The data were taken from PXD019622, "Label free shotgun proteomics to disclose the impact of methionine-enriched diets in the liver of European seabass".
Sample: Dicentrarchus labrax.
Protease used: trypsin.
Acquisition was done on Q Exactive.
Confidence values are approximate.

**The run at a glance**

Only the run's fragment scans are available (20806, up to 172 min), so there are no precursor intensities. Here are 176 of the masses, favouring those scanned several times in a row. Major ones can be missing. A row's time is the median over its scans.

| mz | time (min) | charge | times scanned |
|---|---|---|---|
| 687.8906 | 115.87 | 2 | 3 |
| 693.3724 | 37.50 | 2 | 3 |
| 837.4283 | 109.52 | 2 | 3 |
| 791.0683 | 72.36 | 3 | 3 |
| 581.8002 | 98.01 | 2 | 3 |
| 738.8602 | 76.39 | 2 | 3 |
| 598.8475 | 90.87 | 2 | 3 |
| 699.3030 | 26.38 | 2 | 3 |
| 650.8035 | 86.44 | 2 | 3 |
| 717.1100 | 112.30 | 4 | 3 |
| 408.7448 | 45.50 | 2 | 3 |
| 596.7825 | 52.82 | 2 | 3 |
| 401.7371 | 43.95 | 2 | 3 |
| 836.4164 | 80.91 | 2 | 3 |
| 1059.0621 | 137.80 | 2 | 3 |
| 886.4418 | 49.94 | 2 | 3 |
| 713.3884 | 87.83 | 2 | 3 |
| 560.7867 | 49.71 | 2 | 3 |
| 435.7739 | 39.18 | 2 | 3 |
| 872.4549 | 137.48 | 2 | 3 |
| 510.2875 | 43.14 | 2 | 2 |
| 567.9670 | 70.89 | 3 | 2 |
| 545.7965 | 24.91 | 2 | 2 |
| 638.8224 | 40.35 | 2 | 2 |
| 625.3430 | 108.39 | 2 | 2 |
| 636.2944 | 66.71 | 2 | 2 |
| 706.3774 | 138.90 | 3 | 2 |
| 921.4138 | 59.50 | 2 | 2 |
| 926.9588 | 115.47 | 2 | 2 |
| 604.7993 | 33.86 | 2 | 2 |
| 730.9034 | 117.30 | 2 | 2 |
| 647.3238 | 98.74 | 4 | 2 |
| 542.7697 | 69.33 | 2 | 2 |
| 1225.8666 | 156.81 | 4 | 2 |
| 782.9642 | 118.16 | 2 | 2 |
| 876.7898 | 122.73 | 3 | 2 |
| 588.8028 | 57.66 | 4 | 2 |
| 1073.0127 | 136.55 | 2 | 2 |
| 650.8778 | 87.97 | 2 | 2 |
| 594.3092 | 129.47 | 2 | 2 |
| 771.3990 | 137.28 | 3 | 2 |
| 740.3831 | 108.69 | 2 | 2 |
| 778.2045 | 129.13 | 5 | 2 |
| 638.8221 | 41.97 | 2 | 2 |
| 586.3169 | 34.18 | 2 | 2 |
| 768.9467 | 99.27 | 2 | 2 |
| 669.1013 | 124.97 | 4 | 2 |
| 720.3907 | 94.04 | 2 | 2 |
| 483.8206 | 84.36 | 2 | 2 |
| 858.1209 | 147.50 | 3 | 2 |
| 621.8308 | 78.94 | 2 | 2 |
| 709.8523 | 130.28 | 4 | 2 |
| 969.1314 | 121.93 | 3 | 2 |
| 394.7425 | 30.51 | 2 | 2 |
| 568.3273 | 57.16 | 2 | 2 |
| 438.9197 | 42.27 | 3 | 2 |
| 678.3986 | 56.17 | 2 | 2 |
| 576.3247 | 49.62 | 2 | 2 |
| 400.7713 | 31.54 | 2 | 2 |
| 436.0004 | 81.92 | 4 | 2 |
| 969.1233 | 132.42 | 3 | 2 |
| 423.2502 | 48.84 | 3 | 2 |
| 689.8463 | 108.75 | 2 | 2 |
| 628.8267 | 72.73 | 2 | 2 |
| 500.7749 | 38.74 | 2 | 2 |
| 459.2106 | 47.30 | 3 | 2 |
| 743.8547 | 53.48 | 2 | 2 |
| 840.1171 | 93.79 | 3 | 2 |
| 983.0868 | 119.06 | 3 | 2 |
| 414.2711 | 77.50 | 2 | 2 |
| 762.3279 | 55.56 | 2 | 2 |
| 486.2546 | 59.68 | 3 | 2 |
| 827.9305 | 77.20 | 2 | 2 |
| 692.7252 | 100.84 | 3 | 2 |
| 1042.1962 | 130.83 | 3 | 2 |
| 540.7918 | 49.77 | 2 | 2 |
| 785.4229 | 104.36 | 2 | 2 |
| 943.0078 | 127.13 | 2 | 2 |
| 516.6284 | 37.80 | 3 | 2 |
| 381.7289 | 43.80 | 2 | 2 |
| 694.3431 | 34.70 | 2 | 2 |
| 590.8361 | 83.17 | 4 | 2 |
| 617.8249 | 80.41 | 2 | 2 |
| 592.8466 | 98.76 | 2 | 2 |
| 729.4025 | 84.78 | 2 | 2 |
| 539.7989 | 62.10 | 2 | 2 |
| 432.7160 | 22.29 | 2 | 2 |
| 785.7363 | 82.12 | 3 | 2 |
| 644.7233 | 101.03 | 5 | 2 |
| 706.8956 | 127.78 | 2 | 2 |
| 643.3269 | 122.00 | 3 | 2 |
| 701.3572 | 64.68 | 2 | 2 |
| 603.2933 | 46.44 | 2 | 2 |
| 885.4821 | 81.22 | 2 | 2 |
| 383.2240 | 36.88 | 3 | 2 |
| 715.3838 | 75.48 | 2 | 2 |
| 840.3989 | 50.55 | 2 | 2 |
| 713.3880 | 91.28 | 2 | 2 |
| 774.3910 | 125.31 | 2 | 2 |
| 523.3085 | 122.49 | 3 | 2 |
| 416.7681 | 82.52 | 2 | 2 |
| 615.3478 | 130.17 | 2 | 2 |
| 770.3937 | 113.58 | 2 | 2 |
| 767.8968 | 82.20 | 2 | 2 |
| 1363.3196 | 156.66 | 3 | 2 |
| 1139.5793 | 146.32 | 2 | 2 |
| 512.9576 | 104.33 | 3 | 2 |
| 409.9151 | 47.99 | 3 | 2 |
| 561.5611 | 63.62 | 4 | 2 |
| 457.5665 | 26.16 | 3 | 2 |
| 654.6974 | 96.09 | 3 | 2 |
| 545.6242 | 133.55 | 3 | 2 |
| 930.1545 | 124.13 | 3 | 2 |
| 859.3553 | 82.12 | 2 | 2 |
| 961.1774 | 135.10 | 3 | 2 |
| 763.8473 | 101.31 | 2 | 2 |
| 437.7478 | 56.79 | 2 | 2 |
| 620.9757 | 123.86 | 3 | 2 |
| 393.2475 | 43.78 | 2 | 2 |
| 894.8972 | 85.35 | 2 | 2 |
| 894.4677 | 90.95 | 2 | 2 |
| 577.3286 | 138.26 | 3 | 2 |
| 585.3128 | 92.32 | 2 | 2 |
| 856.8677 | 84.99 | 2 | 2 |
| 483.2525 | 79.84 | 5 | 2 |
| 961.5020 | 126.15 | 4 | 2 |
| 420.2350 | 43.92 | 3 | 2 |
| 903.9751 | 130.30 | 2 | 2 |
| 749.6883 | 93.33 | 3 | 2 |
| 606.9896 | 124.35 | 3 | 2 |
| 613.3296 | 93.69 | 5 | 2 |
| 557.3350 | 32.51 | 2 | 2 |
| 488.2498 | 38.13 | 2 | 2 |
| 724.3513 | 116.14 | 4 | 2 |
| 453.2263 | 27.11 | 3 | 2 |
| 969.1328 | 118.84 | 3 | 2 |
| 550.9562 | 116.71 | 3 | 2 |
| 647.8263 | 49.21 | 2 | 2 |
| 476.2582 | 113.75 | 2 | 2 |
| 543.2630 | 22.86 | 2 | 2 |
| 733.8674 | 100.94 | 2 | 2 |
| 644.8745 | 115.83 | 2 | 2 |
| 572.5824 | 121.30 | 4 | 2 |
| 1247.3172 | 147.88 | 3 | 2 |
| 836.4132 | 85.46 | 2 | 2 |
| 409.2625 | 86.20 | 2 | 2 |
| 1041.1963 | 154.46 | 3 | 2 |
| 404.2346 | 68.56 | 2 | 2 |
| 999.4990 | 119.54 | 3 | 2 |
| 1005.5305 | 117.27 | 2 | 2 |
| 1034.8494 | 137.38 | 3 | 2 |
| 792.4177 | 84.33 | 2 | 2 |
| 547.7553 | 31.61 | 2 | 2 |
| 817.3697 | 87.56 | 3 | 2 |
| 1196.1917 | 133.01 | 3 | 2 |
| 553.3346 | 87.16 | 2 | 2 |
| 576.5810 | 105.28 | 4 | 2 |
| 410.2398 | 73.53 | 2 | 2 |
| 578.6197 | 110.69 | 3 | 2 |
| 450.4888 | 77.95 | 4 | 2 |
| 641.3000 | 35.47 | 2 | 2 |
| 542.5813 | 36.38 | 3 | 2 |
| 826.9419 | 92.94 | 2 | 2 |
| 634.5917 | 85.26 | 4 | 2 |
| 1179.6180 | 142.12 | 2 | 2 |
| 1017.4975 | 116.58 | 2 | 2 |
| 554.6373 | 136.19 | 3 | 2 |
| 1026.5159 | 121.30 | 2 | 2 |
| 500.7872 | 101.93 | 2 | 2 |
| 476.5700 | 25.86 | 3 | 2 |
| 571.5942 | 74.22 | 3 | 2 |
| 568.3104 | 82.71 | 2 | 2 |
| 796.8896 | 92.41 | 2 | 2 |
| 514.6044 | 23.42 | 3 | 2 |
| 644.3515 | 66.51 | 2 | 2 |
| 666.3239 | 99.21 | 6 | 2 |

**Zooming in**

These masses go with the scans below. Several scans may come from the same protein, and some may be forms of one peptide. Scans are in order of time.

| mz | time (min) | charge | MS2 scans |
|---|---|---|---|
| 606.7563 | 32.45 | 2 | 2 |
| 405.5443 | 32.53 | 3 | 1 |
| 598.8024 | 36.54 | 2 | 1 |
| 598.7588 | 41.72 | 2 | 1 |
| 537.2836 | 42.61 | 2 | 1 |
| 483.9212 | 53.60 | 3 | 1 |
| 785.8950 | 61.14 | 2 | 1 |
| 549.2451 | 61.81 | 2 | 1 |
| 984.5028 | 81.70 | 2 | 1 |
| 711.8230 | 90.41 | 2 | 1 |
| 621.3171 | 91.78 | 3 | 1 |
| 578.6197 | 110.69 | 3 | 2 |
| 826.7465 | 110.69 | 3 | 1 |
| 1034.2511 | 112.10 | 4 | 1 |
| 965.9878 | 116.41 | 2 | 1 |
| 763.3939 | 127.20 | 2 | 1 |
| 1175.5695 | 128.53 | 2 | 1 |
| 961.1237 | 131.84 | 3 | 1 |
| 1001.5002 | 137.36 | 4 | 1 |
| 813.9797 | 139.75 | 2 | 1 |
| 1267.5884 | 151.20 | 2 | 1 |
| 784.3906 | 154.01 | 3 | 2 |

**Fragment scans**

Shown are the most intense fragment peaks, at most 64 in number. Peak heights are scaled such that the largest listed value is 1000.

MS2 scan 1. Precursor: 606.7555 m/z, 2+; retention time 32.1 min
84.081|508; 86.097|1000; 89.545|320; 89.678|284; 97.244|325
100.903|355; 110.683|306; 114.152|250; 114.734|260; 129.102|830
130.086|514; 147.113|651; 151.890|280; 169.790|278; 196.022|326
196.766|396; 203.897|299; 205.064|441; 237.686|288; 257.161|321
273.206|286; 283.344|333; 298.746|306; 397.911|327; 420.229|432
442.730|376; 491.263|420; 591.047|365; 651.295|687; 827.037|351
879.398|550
Likeliest peptide: M[+15.9949]GEEVC[+57.0215]AC[+57.0215]IK
How sure: confident, 99%
Runners-up: none in contention
Matched peaks: {"147.113": "y1", "420.229": "y3", "491.263": "y4", "651.295": "y5", "879.398": "y7", "205.064": "b2", "129.102": "y1-H2O", "130.086": "y1-NH3", "84.081": "imm. K-NH3", "86.097": "imm. L/I"}

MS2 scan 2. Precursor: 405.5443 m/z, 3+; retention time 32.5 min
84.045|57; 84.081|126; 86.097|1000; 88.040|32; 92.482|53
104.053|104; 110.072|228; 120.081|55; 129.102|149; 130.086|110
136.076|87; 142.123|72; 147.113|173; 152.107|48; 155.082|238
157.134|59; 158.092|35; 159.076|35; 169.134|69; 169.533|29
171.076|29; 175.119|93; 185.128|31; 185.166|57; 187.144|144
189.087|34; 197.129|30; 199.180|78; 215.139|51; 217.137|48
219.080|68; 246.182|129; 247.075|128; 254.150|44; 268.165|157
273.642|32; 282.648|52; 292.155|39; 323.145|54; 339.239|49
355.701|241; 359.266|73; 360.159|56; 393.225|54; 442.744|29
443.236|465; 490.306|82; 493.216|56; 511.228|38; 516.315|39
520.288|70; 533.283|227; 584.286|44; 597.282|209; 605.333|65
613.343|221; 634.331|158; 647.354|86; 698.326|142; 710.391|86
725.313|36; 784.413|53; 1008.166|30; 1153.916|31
Likeliest peptide: GQHTSVDMLVK
How sure: confident, 99%
Runners-up: none in contention
Matched peaks: {"147.113": "y1", "246.182": "y2", "359.266": "y3", "490.306": "y4", "605.333": "y5", "323.145": "b3", "511.228": "b5", "129.102": "y1-H2O", "130.086": "y1-NH3", "493.216": "b5-H2O", "158.092": "a2", "360.159": "internal DML", "84.045": "imm. Q-NH3", "84.081": "imm. K-NH3", "86.097": "imm. L/I", "88.040": "imm. D", "104.053": "imm. M", "110.072": "imm. H"}

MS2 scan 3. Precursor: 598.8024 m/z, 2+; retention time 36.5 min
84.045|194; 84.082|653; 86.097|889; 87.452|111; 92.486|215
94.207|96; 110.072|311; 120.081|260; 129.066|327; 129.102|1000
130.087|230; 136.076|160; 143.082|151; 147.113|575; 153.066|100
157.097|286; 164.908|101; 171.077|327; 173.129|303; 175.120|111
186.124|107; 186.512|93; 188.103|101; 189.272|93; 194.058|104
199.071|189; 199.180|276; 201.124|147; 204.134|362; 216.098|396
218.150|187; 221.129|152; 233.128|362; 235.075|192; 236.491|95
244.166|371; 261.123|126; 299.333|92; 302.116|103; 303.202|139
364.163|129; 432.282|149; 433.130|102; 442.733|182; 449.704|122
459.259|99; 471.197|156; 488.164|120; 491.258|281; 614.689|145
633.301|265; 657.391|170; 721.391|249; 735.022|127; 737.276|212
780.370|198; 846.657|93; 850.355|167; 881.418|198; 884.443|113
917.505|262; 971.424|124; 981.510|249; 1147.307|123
Likeliest peptide: TNPYAM[+15.9949]ATIAK
How sure: confident, 99%
Runners-up: none in contention
Matched peaks: {"147.113": "y1", "218.150": "y2", "432.282": "y4", "721.391": "y7", "442.733": "y8(2+)", "981.510": "y9", "491.258": "y9(2+)", "216.098": "b2", "129.102": "y1-H2O", "130.087": "y1-NH3", "201.124": "y2-NH3", "657.391": "y7-CH4SO", "917.505": "y9-CH4SO", "459.259": "y9-CH4SO(2+)", "199.071": "b2-NH3", "188.103": "a2", "84.082": "imm. K-NH3", "86.097": "imm. L/I", "136.076": "imm. Y"}

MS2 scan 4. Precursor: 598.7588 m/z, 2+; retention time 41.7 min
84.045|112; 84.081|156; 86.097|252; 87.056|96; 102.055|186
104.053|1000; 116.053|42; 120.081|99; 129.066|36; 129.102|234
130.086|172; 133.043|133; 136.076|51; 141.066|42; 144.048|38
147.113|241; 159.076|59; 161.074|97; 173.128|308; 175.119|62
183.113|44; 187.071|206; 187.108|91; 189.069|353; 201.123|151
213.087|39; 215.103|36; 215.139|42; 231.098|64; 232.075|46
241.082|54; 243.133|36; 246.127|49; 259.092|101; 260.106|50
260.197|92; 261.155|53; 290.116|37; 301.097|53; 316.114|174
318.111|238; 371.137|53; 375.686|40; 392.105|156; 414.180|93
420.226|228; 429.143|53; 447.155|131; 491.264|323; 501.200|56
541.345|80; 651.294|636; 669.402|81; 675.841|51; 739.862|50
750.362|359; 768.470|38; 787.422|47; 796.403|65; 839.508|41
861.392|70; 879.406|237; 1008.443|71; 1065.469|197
Relative to scan 1, this peptide measures about 15.99 Da lighter. Shared peaks include scan 1's y1, y3, y4, y5 and y7. Shifted by that mass: scan 1's b2 to 189.069.
Likeliest peptide: MGEEVC[+57.0215]AC[+57.0215]IK
How sure: confident, 99%
Runners-up: none in contention
Matched peaks: {"147.113": "y1", "260.197": "y2", "420.226": "y3", "491.264": "y4", "651.294": "y5", "750.362": "y6", "375.686": "y6(2+)", "879.406": "y7", "1008.443": "y8", "1065.469": "y9", "189.069": "b2", "318.111": "b3", "447.155": "b4", "129.102": "y1-H2O", "130.086": "y1-NH3", "861.392": "y7-H2O", "429.143": "b4-H2O", "161.074": "a2", "290.116": "a3", "159.076": "internal GE-CO", "187.071": "internal GE", "231.098": "internal EE-CO", "232.075": "internal C[+57.0215]A", "241.082": "internal EE-H2O", "259.092": "internal EE", "260.106": "internal VC[+57.0215]", "316.114": "internal GEE", "392.105": "internal C[+57.0215]AC[+57.0215]", "84.045": "imm. E-H2O", "84.081": "imm. K-NH3", "86.097": "imm. L/I", "102.055": "imm. E", "104.053": "imm. M", "133.043": "imm. C(cam)"}

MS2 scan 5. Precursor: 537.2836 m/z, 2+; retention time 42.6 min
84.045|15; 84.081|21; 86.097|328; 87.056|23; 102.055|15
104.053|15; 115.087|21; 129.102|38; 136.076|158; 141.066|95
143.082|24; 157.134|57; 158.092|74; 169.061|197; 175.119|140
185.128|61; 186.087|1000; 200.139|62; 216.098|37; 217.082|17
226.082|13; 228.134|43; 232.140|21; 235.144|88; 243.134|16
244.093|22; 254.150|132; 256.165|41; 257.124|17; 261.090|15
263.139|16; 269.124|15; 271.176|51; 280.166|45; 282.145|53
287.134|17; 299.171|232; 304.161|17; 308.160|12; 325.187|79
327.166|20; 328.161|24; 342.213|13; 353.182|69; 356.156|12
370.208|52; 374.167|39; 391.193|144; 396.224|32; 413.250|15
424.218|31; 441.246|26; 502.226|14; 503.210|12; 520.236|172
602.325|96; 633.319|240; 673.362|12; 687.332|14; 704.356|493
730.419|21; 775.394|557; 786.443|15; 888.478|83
Likeliest peptide: ANIAALESER
How sure: confident, 99%
Runners-up: none in contention
Matched peaks: {"175.119": "y1", "304.161": "y2", "391.193": "y3", "520.236": "y4", "633.319": "y5", "704.356": "y6", "775.394": "y7", "888.478": "y8", "186.087": "b2", "299.171": "b3", "370.208": "b4", "441.246": "b5", "287.134": "y2-NH3", "374.167": "y3-NH3", "502.226": "y4-H2O", "503.210": "y4-NH3", "308.160": "y5-H2O(2+)", "687.332": "y6-NH3", "169.061": "b2-NH3", "282.145": "b3-NH3", "353.182": "b4-NH3", "424.218": "b5-NH3", "158.092": "a2", "271.176": "a3", "342.213": "a4", "413.250": "a5", "115.087": "internal AA-CO", "143.082": "internal AA", "157.134": "internal IA-CO", "185.128": "internal IA", "200.139": "internal NI-CO", "217.082": "internal ES", "228.134": "internal NI", "243.134": "internal LE", "256.165": "internal IAA", "84.045": "imm. E-H2O", "86.097": "imm. L/I", "87.056": "imm. N", "102.055": "imm. E"}

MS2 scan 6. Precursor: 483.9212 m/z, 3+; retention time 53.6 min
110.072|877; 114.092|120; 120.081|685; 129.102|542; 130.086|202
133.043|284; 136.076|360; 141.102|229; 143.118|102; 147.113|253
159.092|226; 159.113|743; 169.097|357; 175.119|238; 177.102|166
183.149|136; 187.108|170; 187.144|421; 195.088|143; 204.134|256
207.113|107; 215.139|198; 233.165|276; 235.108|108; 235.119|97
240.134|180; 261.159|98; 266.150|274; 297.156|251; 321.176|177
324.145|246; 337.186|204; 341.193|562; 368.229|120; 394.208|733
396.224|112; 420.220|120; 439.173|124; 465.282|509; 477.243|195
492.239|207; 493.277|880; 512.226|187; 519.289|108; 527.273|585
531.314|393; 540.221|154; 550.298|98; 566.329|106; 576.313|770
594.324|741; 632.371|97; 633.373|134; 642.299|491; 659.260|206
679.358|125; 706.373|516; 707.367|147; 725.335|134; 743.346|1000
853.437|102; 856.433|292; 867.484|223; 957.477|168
Likeliest peptide: PPAAGVTLTDWHGK
How sure: confident, 99%
Runners-up: none in contention
Matched peaks: {"147.113": "y1", "204.134": "y2", "341.193": "y3", "527.273": "y4", "642.299": "y5", "743.346": "y6", "856.433": "y7", "957.477": "y8", "266.150": "b3", "337.186": "b4", "394.208": "b5", "493.277": "b6", "594.324": "b7", "129.102": "y1-H2O", "130.086": "y1-NH3", "187.108": "y2-NH3", "725.335": "y6-H2O", "177.102": "b2-H2O", "576.313": "b7-H2O", "465.282": "a6", "566.329": "a7", "141.102": "internal PA-CO", "169.097": "internal PA", "187.144": "internal TL-CO", "195.088": "internal HG", "215.139": "internal TL", "240.134": "internal PAA", "297.156": "internal PAAG", "324.145": "internal WH", "396.224": "internal PAAGV", "439.173": "internal DWH", "540.221": "internal TDWH", "110.072": "imm. H", "159.092": "imm. W"}

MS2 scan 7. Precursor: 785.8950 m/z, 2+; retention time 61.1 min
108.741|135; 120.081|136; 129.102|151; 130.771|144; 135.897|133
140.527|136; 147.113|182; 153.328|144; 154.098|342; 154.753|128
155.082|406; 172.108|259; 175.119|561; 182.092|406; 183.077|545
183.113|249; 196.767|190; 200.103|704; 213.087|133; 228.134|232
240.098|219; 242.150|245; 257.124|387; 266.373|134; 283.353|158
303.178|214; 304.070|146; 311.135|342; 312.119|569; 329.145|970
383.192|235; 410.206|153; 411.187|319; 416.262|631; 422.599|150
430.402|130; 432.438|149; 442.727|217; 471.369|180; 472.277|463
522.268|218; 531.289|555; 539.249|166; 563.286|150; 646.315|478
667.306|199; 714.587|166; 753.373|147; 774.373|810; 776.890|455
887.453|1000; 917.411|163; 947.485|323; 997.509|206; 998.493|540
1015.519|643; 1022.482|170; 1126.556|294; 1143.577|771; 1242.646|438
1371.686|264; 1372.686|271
Likeliest peptide: QAEVQQLQDDIQR
How sure: confident, 99%
Runners-up: none in contention
Matched peaks: {"175.119": "y1", "303.178": "y2", "416.262": "y3", "531.289": "y4", "646.315": "y5", "774.373": "y6", "887.453": "y7", "1015.519": "y8", "1143.577": "y9", "1242.646": "y10", "1371.686": "y11", "200.103": "b2", "329.145": "b3", "997.509": "y8-H2O", "998.493": "y8-NH3", "1126.556": "y9-NH3", "563.286": "y9-H2O(2+)", "182.092": "b2-H2O", "183.077": "b2-NH3", "311.135": "b3-H2O", "312.119": "b3-NH3", "410.206": "b4-H2O", "411.187": "b4-NH3", "539.249": "b5-NH3", "667.306": "b6-NH3", "1022.482": "b9-H2O", "172.108": "a2", "776.890": "precursor-H2O(2+)", "228.134": "internal VQ", "242.150": "internal QL", "257.124": "internal QQ", "1372.686": "y11+i"}

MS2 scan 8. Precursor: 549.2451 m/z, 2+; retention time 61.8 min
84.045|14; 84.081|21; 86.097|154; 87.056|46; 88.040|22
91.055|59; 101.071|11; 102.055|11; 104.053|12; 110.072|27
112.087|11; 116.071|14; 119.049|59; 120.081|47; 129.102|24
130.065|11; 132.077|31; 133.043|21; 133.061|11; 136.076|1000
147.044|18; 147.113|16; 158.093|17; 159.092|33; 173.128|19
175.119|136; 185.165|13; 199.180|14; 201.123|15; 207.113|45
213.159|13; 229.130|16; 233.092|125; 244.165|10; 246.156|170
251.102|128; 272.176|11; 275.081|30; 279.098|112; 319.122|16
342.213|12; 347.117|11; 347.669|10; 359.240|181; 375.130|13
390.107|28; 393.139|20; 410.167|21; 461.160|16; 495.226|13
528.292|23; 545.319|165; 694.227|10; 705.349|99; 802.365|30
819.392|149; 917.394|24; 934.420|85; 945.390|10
Likeliest peptide: YDNC[+57.0215]WLAR
How sure: confident, 99%
Runners-up: none in contention
Matched peaks: {"175.119": "y1", "246.156": "y2", "359.240": "y3", "545.319": "y4", "705.349": "y5", "819.392": "y6", "934.420": "y7", "279.098": "b2", "393.139": "b3", "158.093": "y1-NH3", "229.130": "y2-NH3", "342.213": "y3-NH3", "528.292": "y4-NH3", "802.365": "y6-NH3", "917.394": "y7-NH3", "375.130": "b3-H2O", "251.102": "a2", "275.081": "internal NC[+57.0215]", "319.122": "internal C[+57.0215]W-CO", "347.117": "internal C[+57.0215]W", "390.107": "internal DNC[+57.0215]", "461.160": "internal NC[+57.0215]W", "86.097": "imm. L/I", "87.056": "imm. N", "88.040": "imm. D", "112.087": "imm. R-NH3", "133.043": "imm. C(cam)", "136.076": "imm. Y", "159.092": "imm. W"}

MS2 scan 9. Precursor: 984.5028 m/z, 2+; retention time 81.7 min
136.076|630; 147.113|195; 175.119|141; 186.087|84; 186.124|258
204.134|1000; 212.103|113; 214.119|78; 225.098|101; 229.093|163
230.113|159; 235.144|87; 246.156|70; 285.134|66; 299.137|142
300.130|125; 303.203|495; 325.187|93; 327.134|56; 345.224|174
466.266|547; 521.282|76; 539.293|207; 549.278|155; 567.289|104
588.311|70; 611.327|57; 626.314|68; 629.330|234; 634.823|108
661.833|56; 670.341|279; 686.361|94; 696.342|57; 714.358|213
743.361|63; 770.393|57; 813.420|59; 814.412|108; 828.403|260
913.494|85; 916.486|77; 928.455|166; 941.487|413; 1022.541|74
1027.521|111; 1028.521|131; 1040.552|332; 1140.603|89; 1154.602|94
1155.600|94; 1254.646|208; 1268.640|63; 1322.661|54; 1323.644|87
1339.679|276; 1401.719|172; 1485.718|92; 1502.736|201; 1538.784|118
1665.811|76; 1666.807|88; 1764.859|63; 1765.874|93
Likeliest peptide: GATLSHFNIVNNAYYVGK
How sure: confident, 99%
Runners-up: none in contention
Matched peaks: {"147.113": "y1", "204.134": "y2", "303.203": "y3", "466.266": "y4", "629.330": "y5", "814.412": "y7", "928.455": "y8", "1027.521": "y9", "1140.603": "y10", "1254.646": "y11", "1401.719": "y12", "1538.784": "y13", "230.113": "b3", "567.289": "b6", "714.358": "b7", "828.403": "b8", "941.487": "b9", "1040.552": "b10", "1154.602": "b11", "1268.640": "b12", "634.823": "b12(2+)", "1339.679": "b13", "670.341": "b13(2+)", "1502.736": "b14", "1665.811": "b15", "1764.859": "b16", "186.124": "y2-H2O", "212.103": "b3-H2O", "325.187": "b4-H2O", "549.278": "b6-H2O", "696.342": "b7-H2O", "1022.541": "b10-H2O", "626.314": "b12-NH3(2+)", "1322.661": "b13-NH3", "661.833": "b13-NH3(2+)", "1485.718": "b14-NH3", "743.361": "b14-NH3(2+)", "539.293": "a6", "686.361": "a7", "913.494": "a9", "186.087": "internal NA", "214.119": "internal VN", "225.098": "internal SH", "229.093": "internal NN", "285.134": "internal HF", "299.137": "internal YY-CO", "300.130": "internal NNA", "327.134": "internal YY", "136.076": "imm. Y", "1028.521": "y9+i", "1155.600": "b11+i", "1666.807": "b15+i", "1765.874": "b16+i"}

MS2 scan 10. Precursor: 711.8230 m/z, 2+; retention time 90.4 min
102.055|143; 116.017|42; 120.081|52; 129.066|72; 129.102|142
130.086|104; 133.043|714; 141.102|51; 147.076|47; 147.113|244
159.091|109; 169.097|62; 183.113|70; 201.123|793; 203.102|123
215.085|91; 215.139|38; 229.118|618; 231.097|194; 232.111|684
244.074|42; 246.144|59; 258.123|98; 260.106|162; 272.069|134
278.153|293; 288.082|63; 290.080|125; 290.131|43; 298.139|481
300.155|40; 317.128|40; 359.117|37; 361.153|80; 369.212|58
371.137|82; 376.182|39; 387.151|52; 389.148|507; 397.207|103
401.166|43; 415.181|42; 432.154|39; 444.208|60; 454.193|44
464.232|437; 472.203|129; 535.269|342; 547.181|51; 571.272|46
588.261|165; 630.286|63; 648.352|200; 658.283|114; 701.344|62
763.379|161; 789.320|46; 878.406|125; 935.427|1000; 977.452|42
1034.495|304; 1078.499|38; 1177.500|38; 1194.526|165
Likeliest peptide: VEC[+57.0215]VGDDIAWMK
How sure: confident, 99%
Runners-up: none in contention
Matched peaks: {"147.113": "y1", "278.153": "y2", "464.232": "y3", "535.269": "y4", "648.352": "y5", "763.379": "y6", "878.406": "y7", "935.427": "y8", "1034.495": "y9", "1194.526": "y10", "229.118": "b2", "389.148": "b3", "129.102": "y1-H2O", "130.086": "y1-NH3", "1177.500": "y10-NH3", "371.137": "b3-H2O", "201.123": "a2", "361.153": "a3", "232.111": "internal C[+57.0215]V-CO", "258.123": "internal AW", "260.106": "internal C[+57.0215]V", "272.069": "internal EC[+57.0215]-H2O", "288.082": "internal GDD", "290.080": "internal EC[+57.0215]", "300.155": "internal DIA", "317.128": "internal C[+57.0215]VG", "387.151": "internal VGDD", "401.166": "internal GDDI", "415.181": "internal DDIA", "432.154": "internal C[+57.0215]VGD", "102.055": "imm. E", "133.043": "imm. C(cam)", "159.091": "imm. W"}

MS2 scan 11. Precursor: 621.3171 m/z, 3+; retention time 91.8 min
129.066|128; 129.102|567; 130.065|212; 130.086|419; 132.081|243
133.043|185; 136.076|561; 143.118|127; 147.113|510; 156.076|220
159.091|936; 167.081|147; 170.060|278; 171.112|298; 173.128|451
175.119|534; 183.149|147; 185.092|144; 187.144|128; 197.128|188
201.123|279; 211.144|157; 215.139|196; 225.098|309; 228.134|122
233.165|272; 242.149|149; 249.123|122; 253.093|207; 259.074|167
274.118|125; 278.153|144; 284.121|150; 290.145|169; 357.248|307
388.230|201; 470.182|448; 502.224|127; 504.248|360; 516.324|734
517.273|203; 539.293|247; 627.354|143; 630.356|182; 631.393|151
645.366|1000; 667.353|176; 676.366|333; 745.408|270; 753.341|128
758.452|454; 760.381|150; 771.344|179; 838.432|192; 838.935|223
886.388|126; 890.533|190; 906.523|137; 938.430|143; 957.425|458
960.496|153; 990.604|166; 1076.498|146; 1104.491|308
Likeliest peptide: WPDREAMAFLEGGVRK
How sure: fairly confident, 90%
Runners-up: none in contention
Matched peaks: {"147.113": "y1", "516.324": "y5", "645.366": "y6", "758.452": "y7", "838.432": "y15(2+)", "886.388": "b7", "957.425": "b8", "1104.491": "b9", "129.102": "y1-H2O", "130.086": "y1-NH3", "627.354": "y6-H2O", "1076.498": "a9", "159.091": "imm. W", "838.935": "y15(2+)+i"}

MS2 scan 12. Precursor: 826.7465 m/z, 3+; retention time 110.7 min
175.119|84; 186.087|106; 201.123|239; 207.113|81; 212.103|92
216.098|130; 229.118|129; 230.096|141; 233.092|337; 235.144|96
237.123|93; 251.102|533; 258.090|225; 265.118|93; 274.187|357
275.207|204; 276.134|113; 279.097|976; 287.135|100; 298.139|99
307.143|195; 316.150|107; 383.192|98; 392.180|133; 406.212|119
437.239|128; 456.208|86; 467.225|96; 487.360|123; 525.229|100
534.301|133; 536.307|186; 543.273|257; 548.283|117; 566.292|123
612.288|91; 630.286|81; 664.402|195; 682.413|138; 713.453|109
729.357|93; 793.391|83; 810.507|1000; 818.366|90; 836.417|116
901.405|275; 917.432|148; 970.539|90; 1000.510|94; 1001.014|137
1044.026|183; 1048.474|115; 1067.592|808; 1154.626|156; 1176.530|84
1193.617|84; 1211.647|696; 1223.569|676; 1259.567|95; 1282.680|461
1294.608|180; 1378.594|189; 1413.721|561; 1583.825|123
Likeliest peptide: YDLSSVETGIMAGSPC[+57.0215]PPELVKK
How sure: confident, 99%
Runners-up: none in contention
Matched peaks: {"275.207": "y2", "487.360": "y4", "713.453": "y6", "810.507": "y7", "970.539": "y8", "1067.592": "y9", "534.301": "y9(2+)", "1154.626": "y10", "1211.647": "y11", "1282.680": "y12", "1413.721": "y13", "1583.825": "y15", "1000.510": "y19(2+)", "1044.026": "y20(2+)", "279.097": "b2", "392.180": "b3", "251.102": "a2", "201.123": "internal LS", "216.098": "internal AGS", "229.118": "internal DL", "230.096": "internal PC[+57.0215]-CO", "258.090": "internal PC[+57.0215]", "298.139": "internal DLS-H2O", "316.150": "internal DLS", "437.239": "internal PPEL", "536.307": "internal PPELV", "664.402": "internal PPELVK", "1001.014": "y19(2+)+i"}

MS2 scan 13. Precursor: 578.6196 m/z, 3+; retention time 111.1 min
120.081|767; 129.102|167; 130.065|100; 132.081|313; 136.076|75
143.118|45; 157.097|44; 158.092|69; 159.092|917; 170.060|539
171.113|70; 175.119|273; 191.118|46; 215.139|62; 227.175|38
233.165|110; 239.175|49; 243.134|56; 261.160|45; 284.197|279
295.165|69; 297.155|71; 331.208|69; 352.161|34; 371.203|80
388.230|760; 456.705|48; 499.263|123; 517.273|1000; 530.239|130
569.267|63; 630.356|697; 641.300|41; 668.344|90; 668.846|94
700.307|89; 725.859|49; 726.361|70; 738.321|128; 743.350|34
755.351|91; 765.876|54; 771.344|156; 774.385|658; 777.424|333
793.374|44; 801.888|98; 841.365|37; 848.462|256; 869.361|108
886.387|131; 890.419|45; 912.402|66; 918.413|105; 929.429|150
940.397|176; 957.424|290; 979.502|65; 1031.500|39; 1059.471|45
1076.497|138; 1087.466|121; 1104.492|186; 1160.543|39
Relative to scan 11, the neutral mass is about 128.09 Da lighter. Shared peaks include that scan's b7, b8 and b9. Shifted by that mass, divided by the ion's charge: scan 11's y5 to 388.230 (y4 here), y6 to 517.273 (y5 here), y7 to 630.356 (y6 here), y15(2+) to 774.385 (y14(2+) here).
Likeliest peptide: WPDREAMAFLEGGVR
How sure: confident, 99%
Runners-up: none in contention
Matched peaks: {"175.119": "y1", "331.208": "y3", "388.230": "y4", "517.273": "y5", "630.356": "y6", "777.424": "y7", "848.462": "y8", "979.502": "y9", "668.344": "y12(2+)", "725.859": "y13(2+)", "774.385": "y14(2+)", "755.351": "b6", "886.387": "b7", "957.424": "b8", "1104.492": "b9", "158.092": "y1-NH3", "371.203": "y4-NH3", "499.263": "y5-H2O", "765.876": "y14-NH3(2+)", "738.321": "b6-NH3", "869.361": "b7-NH3", "940.397": "b8-NH3", "1087.466": "b9-NH3", "929.429": "a8", "1076.497": "a9", "129.102": "internal GV-CO", "157.097": "internal GV", "215.139": "internal LE-CO", "233.165": "internal FL-CO", "243.134": "internal LE", "261.160": "internal FL", "569.267": "internal PDREA", "700.307": "internal PDREAM", "120.081": "imm. F", "159.092": "imm. W", "668.846": "y12(2+)+i", "726.361": "y13(2+)+i"}

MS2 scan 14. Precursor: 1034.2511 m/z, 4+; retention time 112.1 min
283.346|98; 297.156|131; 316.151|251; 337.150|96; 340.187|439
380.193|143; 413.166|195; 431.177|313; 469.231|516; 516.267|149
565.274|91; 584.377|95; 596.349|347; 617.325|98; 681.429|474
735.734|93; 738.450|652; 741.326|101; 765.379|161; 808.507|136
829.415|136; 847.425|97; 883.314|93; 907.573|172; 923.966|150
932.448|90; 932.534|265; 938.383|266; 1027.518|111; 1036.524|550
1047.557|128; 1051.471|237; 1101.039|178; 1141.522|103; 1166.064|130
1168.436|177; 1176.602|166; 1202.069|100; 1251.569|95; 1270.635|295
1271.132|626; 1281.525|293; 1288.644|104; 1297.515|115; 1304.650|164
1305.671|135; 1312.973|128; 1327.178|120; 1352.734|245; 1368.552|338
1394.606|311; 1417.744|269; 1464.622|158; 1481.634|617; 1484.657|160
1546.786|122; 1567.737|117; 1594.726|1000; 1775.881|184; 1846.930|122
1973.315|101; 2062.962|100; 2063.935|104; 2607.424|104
Likeliest peptide: SLDDLDEEENHALLPLEEPQATQELQEDGHGPPQVIK
How sure: confident, 99%
Runners-up: none in contention
Matched peaks: {"584.377": "y5", "681.429": "y6", "738.450": "y7", "932.534": "y9", "1047.557": "y10", "1176.602": "y11", "1304.650": "y12", "1417.744": "y13", "1546.786": "y14", "516.267": "y14(3+)", "1775.881": "y16", "1846.930": "y17", "923.966": "y17(2+)", "1036.524": "y19(2+)", "1101.039": "y20(2+)", "1270.635": "y23(2+)", "847.425": "y23(3+)", "1327.178": "y24(2+)", "316.151": "b3", "431.177": "b4", "1297.515": "b11", "1368.552": "b12", "1481.634": "b13", "741.326": "b13(2+)", "1594.726": "b14", "2062.962": "b18", "765.379": "y14-NH3(2+)", "829.415": "y15-NH3(2+)", "1027.518": "y19-H2O(2+)", "413.166": "b4-H2O", "1464.622": "b13-NH3", "297.156": "internal PQA", "340.187": "internal PLE", "380.193": "internal GPPQ", "469.231": "internal PLEE", "1271.132": "y23(2+)+i"}

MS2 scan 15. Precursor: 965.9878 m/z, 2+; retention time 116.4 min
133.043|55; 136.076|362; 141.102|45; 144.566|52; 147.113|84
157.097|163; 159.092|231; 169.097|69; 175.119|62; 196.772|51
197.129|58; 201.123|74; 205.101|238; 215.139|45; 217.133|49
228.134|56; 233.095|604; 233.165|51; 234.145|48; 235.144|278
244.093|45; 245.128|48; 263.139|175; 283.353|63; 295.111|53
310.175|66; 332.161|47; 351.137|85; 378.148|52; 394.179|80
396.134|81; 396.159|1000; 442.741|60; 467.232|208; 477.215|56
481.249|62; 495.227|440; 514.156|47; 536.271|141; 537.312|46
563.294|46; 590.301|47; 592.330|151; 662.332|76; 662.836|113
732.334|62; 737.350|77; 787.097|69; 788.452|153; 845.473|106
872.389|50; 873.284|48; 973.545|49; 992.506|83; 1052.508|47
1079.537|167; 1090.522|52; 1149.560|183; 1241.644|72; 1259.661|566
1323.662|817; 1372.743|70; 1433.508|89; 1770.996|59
Likeliest peptide: TMYVIPFSM[+15.9949]GPVGSTLSK
How sure: confident, 99%
Runners-up: none in contention
Matched peaks: {"147.113": "y1", "234.145": "y2", "592.330": "y6", "788.452": "y8", "845.473": "y9", "992.506": "y10", "1079.537": "y11", "1323.662": "y13", "662.332": "y13(2+)", "233.095": "b2", "396.159": "b3", "495.227": "b4", "1259.661": "y13-CH4SO", "1372.743": "y14-CH4SO", "378.148": "b3-H2O", "477.215": "b4-H2O", "590.301": "b5-H2O", "205.101": "a2", "467.232": "a4", "157.097": "internal VG", "197.129": "internal PV", "201.123": "internal LS", "215.139": "internal TL", "217.133": "internal PF-CO", "235.144": "internal YV-CO", "245.128": "internal PF", "263.139": "internal YV", "295.111": "internal MY", "332.161": "internal PFS", "394.179": "internal MYV", "136.076": "imm. Y", "662.836": "y13(2+)+i"}

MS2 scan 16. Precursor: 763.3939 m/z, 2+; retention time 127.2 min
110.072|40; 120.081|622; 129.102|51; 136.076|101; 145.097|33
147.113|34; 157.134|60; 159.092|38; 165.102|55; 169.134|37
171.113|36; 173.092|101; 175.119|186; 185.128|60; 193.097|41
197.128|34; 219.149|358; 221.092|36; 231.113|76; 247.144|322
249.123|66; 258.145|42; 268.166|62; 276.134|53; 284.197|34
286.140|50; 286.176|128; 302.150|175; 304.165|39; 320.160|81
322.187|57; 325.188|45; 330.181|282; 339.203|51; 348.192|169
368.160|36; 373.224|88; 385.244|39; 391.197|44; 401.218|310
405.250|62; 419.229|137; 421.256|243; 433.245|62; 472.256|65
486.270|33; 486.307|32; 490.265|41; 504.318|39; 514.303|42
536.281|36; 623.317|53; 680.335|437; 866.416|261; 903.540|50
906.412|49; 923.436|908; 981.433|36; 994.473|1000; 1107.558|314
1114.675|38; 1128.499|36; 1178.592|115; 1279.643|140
Likeliest peptide: VFTAIAGWGSDVFR
How sure: confident, 99%
Runners-up: none in contention
Matched peaks: {"175.119": "y1", "322.187": "y2", "421.256": "y3", "536.281": "y4", "623.317": "y5", "680.335": "y6", "866.416": "y7", "923.436": "y8", "994.473": "y9", "1107.558": "y10", "1178.592": "y11", "1279.643": "y12", "247.144": "b2", "348.192": "b3", "419.229": "b4", "906.412": "y8-NH3", "330.181": "b3-H2O", "401.218": "b4-H2O", "514.303": "b5-H2O", "219.149": "a2", "145.097": "internal TA-CO", "157.134": "internal AI-CO", "173.092": "internal TA", "185.128": "internal AI", "231.113": "internal FT-H2O", "249.123": "internal FT", "268.166": "internal TAI-H2O", "286.176": "internal TAI", "302.150": "internal FTA-H2O", "320.160": "internal FTA", "433.245": "internal FTAI", "120.081": "imm. F", "159.092": "imm. W"}

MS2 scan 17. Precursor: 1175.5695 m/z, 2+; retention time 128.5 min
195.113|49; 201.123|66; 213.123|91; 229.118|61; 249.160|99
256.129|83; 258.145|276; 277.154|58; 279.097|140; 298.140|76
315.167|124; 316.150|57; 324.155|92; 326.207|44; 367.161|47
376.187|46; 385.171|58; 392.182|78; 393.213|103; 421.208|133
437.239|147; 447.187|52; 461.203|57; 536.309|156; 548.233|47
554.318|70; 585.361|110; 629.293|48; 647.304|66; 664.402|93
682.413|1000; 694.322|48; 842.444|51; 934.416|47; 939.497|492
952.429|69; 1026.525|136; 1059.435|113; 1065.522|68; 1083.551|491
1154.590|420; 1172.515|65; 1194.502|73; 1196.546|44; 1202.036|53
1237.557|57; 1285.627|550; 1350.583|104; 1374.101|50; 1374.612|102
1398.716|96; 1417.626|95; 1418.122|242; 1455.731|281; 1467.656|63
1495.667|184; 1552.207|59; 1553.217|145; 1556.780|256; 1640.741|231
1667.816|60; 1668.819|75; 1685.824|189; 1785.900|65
Against scan 12, the neutral mass is about 128.09 Da lighter. The peaks in common include scan 12's b2 and b3. Shifted by that mass: that scan's y6 to 585.361 (y5 here), y7 to 682.413 (y6 here), y8 to 842.444 (y7 here), y9 to 939.497 (y8 here), y10 to 1026.525 (y9 here).
Likeliest peptide: YDLSSVETGIMAGSPC[+57.0215]PPELVK
How sure: confident, 99%
Runners-up: none in contention
Matched peaks: {"585.361": "y5", "682.413": "y6", "842.444": "y7", "939.497": "y8", "1026.525": "y9", "1083.551": "y10", "1154.590": "y11", "1285.627": "y12", "1398.716": "y13", "1455.731": "y14", "1556.780": "y15", "1685.824": "y16", "279.097": "b2", "392.182": "b3", "952.429": "b9", "1196.546": "b11", "664.402": "y6-H2O", "1667.816": "y16-H2O", "461.203": "b4-H2O", "548.233": "b5-H2O", "647.304": "b6-H2O", "934.416": "b9-H2O", "195.113": "internal PP", "201.123": "internal LS", "229.118": "internal DL", "298.140": "internal DLS-H2O", "316.150": "internal DLS", "324.155": "internal PPE", "437.239": "internal PPEL", "536.309": "internal PPELV", "694.322": "internal PC[+57.0215]PPEL", "1668.819": "y16-H2O+i"}

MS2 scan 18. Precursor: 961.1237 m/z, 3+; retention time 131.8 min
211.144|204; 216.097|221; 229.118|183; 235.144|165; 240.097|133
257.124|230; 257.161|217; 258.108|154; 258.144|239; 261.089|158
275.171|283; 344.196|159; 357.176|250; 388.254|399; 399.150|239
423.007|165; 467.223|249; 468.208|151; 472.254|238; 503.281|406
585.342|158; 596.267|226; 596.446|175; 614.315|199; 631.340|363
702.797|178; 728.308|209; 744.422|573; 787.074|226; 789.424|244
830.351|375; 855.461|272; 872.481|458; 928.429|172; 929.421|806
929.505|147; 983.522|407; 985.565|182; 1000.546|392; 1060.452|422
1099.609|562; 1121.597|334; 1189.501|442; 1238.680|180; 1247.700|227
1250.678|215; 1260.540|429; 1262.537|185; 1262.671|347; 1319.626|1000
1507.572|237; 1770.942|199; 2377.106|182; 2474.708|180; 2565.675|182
Likeliest peptide: GMLHFEDVMEAGSSQYVQQLQDLQK
How sure: confident, 99%
Runners-up: none in contention
Matched peaks: {"275.171": "y2", "388.254": "y3", "503.281": "y4", "631.340": "y5", "744.422": "y6", "872.481": "y7", "1000.546": "y8", "1099.609": "y9", "1262.671": "y10", "830.351": "b7", "929.421": "b8", "1060.452": "b9", "1189.501": "b10", "1260.540": "b11", "702.797": "b13(2+)", "257.161": "y2-H2O", "258.144": "y2-NH3", "614.315": "y5-NH3", "855.461": "y7-NH3", "983.522": "y8-NH3", "216.097": "internal SQ", "229.118": "internal DL", "240.097": "internal EAG-H2O", "257.124": "internal QQ", "258.108": "internal EAG", "261.089": "internal ME", "357.176": "internal LQD"}

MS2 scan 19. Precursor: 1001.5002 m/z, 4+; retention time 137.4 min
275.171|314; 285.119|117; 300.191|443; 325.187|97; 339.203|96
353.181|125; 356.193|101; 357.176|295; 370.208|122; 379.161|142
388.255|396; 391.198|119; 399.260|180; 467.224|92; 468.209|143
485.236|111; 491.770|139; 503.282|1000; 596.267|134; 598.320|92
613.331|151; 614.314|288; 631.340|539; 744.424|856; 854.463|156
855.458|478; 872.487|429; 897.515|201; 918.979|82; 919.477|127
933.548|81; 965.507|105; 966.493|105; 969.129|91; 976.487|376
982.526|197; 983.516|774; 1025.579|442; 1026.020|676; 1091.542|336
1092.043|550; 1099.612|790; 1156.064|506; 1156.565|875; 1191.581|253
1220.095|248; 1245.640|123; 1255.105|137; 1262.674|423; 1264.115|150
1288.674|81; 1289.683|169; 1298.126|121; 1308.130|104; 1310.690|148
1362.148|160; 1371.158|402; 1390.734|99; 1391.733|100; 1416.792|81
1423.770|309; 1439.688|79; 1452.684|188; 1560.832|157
Against scan 18, this peptide measures about 1121.62 Da heavier. Shared peaks include that scan's y2, y3, y4, y5, y6, y7, y9 and y10.
Likeliest peptide: SVIVLDNRQPGMLHFEDVMEAGSSQYVQQLQDLQK
How sure: confident, 99%
Runners-up: none in contention
Matched peaks: {"275.171": "y2", "388.255": "y3", "503.282": "y4", "631.340": "y5", "744.424": "y6", "872.487": "y7", "1099.612": "y9", "1262.674": "y10", "1390.734": "y11", "300.191": "b3", "399.260": "b4", "897.515": "b8", "1025.579": "b9", "1310.690": "b12", "1423.770": "b13", "1560.832": "b14", "918.979": "b16(2+)", "976.487": "b17(2+)", "1026.020": "b18(2+)", "1091.542": "b19(2+)", "1156.064": "b20(2+)", "1191.581": "b21(2+)", "1220.095": "b22(2+)", "1371.158": "b25(2+)", "1452.684": "b26(2+)", "613.331": "y5-H2O", "614.314": "y5-NH3", "855.458": "y7-NH3", "982.526": "y8-H2O", "983.516": "y8-NH3", "491.770": "y8-H2O(2+)", "1245.640": "y10-NH3", "1255.105": "b23-NH3(2+)", "1298.126": "b24-H2O(2+)", "1362.148": "b25-H2O(2+)", "356.193": "internal VQQ", "357.176": "internal LQD", "370.208": "internal QQL", "379.161": "internal SQY", "391.198": "internal QYV", "485.236": "internal QLQD", "919.477": "b16(2+)+i", "1092.043": "b19(2+)+i", "1156.565": "b20(2+)+i", "1391.733": "y11+i"}

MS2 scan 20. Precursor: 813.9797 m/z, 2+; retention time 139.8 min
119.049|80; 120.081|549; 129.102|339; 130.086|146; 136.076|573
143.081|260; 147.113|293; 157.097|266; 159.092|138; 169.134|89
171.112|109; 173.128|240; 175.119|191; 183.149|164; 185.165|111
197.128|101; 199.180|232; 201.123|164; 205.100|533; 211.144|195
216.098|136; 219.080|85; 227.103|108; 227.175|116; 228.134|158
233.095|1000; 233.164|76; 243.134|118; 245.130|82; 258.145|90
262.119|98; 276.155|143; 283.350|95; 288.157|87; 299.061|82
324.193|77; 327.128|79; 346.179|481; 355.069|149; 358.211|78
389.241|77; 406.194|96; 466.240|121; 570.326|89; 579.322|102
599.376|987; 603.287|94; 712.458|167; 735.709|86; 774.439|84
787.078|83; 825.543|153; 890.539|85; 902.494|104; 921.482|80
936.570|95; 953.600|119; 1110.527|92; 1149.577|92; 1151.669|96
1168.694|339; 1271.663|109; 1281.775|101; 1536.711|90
Likeliest peptide: TMLISQQLLPLLEK
How sure: confident, 99%
Runners-up: none in contention
Matched peaks: {"147.113": "y1", "276.155": "y2", "389.241": "y3", "599.376": "y5", "712.458": "y6", "825.543": "y7", "953.600": "y8", "1168.694": "y10", "1281.775": "y11", "233.095": "b2", "346.179": "b3", "129.102": "y1-H2O", "130.086": "y1-NH3", "258.145": "y2-H2O", "936.570": "y8-NH3", "1151.669": "y10-NH3", "205.100": "a2", "173.128": "internal IS-CO", "183.149": "internal LP-CO", "199.180": "internal LI-CO", "201.123": "internal IS", "211.144": "internal LP", "216.098": "internal SQ", "227.175": "internal LI", "243.134": "internal LE", "245.130": "internal ML"}

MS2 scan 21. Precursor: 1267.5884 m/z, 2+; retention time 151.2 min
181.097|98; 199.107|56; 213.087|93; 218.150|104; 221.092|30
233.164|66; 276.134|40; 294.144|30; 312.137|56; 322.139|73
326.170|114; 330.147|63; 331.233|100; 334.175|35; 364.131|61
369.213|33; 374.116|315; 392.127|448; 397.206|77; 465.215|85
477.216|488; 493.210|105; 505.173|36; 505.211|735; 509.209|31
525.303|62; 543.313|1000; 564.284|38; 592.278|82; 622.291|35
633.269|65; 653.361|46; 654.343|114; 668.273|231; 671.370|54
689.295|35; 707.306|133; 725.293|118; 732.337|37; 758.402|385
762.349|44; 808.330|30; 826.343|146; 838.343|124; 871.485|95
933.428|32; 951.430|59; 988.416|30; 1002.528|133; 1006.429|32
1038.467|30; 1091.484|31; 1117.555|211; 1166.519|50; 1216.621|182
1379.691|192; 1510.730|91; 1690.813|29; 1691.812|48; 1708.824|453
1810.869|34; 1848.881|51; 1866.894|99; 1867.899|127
Likeliest peptide: C[+39.9949]TFIYGTPTMYVDMISQPDLAK
How sure: leaning, 70%
Runners-up: none in contention
Matched peaks: {"218.150": "y2", "331.233": "y3", "543.313": "y5", "671.370": "y6", "758.402": "y7", "871.485": "y8", "1002.528": "y9", "1117.555": "y10", "1216.621": "y11", "1379.691": "y12", "1510.730": "y13", "1708.824": "y15", "1866.894": "y17", "392.127": "b3", "505.211": "b4", "668.273": "b5", "725.293": "b6", "826.343": "b7", "525.303": "y5-H2O", "653.361": "y6-H2O", "654.343": "y6-NH3", "1690.813": "y15-H2O", "1691.812": "y15-NH3", "1848.881": "y17-H2O", "374.116": "b3-H2O", "808.330": "b7-H2O", "1006.429": "b9-H2O", "364.131": "a3", "477.216": "a4", "181.097": "internal TP-H2O", "199.107": "internal TP", "213.087": "internal PD", "221.092": "internal YG", "312.137": "internal PTM-H2O", "322.139": "internal YGT", "326.170": "internal PDL", "330.147": "internal PTM", "334.175": "internal IYG", "397.206": "internal PDLA", "493.210": "internal PTMY", "509.209": "internal MYVD", "592.278": "internal PTMYV", "707.306": "internal PTMYVD", "1867.899": "y17+i"}

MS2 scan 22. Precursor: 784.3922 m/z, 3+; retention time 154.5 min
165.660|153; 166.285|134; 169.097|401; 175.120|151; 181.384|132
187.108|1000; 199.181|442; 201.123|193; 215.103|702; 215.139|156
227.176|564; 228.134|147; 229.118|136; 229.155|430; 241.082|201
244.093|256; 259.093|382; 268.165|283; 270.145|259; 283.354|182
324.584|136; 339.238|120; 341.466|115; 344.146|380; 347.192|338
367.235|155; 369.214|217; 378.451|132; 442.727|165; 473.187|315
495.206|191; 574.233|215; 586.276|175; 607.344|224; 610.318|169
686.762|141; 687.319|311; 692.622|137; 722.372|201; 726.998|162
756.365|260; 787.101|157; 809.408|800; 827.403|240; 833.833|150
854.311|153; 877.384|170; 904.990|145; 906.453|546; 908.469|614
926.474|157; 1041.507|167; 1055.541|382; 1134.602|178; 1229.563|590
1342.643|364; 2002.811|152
Likeliest peptide: DVEEITPAVVDQFVSDFLAEK
How sure: confident, 99%
Runners-up: none in contention
Matched peaks: {"347.192": "y3", "607.344": "y5", "722.372": "y6", "809.408": "y7", "908.469": "y8", "1055.541": "y9", "215.103": "b2", "344.146": "b3", "473.187": "b4", "586.276": "b5", "687.319": "b6", "187.108": "a2", "268.165": "internal PAV", "270.145": "internal TPA", "367.235": "internal PAVV", "369.214": "internal TPAV", "610.318": "internal PAVVDQ"}

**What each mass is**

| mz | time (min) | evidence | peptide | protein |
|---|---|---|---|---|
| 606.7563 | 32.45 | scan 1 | M[+15.9949]GEEVC[+57.0215]AC[+57.0215]IK | acsf2 |
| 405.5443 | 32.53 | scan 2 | GQHTSVDMLVK | pank4 |
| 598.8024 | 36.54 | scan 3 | TNPYAM[+15.9949]ATIAK | pck2 |
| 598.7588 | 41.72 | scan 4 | MGEEVC[+57.0215]AC[+57.0215]IK | acsf2 |
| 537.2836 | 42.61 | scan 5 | ANIAALESER | acsf2 |
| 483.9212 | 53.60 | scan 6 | PPAAGVTLTDWHGK | pck2 |
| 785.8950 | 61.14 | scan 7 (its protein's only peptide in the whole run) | QAEVQQLQDDIQR | Uncharacterized protein (A0A8P4KK09) (rests on one peptide) |
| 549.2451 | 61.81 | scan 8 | YDNC[+57.0215]WLAR | pck2 |
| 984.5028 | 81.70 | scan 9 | GATLSHFNIVNNAYYVGK | acsf2 |
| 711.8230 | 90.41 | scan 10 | VEC[+57.0215]VGDDIAWMK | pck2 |
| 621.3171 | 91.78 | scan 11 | WPDREAMAFLEGGVRK | acsf2 |
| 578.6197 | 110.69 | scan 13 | WPDREAMAFLEGGVR | acsf2 |
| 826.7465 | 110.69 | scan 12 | YDLSSVETGIMAGSPC[+57.0215]PPELVKK | acsf2 |
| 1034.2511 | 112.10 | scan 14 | SLDDLDEEENHALLPLEEPQATQELQEDGHGPPQVIK | ACBD5A |
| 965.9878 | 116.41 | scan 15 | TMYVIPFSM[+15.9949]GPVGSTLSK | pck2 |
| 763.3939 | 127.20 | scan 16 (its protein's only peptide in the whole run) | VFTAIAGWGSDVFR | AQP7 (rests on one peptide) |
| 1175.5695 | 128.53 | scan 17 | YDLSSVETGIMAGSPC[+57.0215]PPELVK | acsf2 |
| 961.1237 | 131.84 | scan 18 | GMLHFEDVMEAGSSQYVQQLQDLQK | acsf2 |
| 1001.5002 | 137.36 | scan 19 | SVIVLDNRQPGMLHFEDVMEAGSSQYVQQLQDLQK | acsf2 |
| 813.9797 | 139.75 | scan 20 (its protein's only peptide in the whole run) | TMLISQQLLPLLEK | ltn1 (rests on one peptide) |
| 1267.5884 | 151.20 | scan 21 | C[+39.9949]TFIYGTPTMYVDMISQPDLAK (uncertain) | acsf2, if the peptide is right |
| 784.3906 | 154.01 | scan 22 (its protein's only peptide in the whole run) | DVEEITPAVVDQFVSDFLAEK | Nucleoredoxin (A0A8C4I9E2) (rests on one peptide) |

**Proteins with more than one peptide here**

- Scans 1, 4, 5, 9, 11, 12, 13, 17, 18 and 19: 9 peptides of Medium-chain acyl-CoA ligase ACSF2, mitochondrial (acsf2, A0A8C4DFY0). These scans cover residues 53-68, 183-217, 239-256, 305-314, 337-359 and 513-522 of its 573 residues. Scan 21 may belong here too.
- Scans 3, 6, 8, 10 and 15: 5 peptides of phosphoenolpyruvate carboxykinase (GTP) (pck2, A0A8C4DW15). These scans cover residues 100-107, 167-184, 335-346, 373-383 and 405-418 of its 655 residues.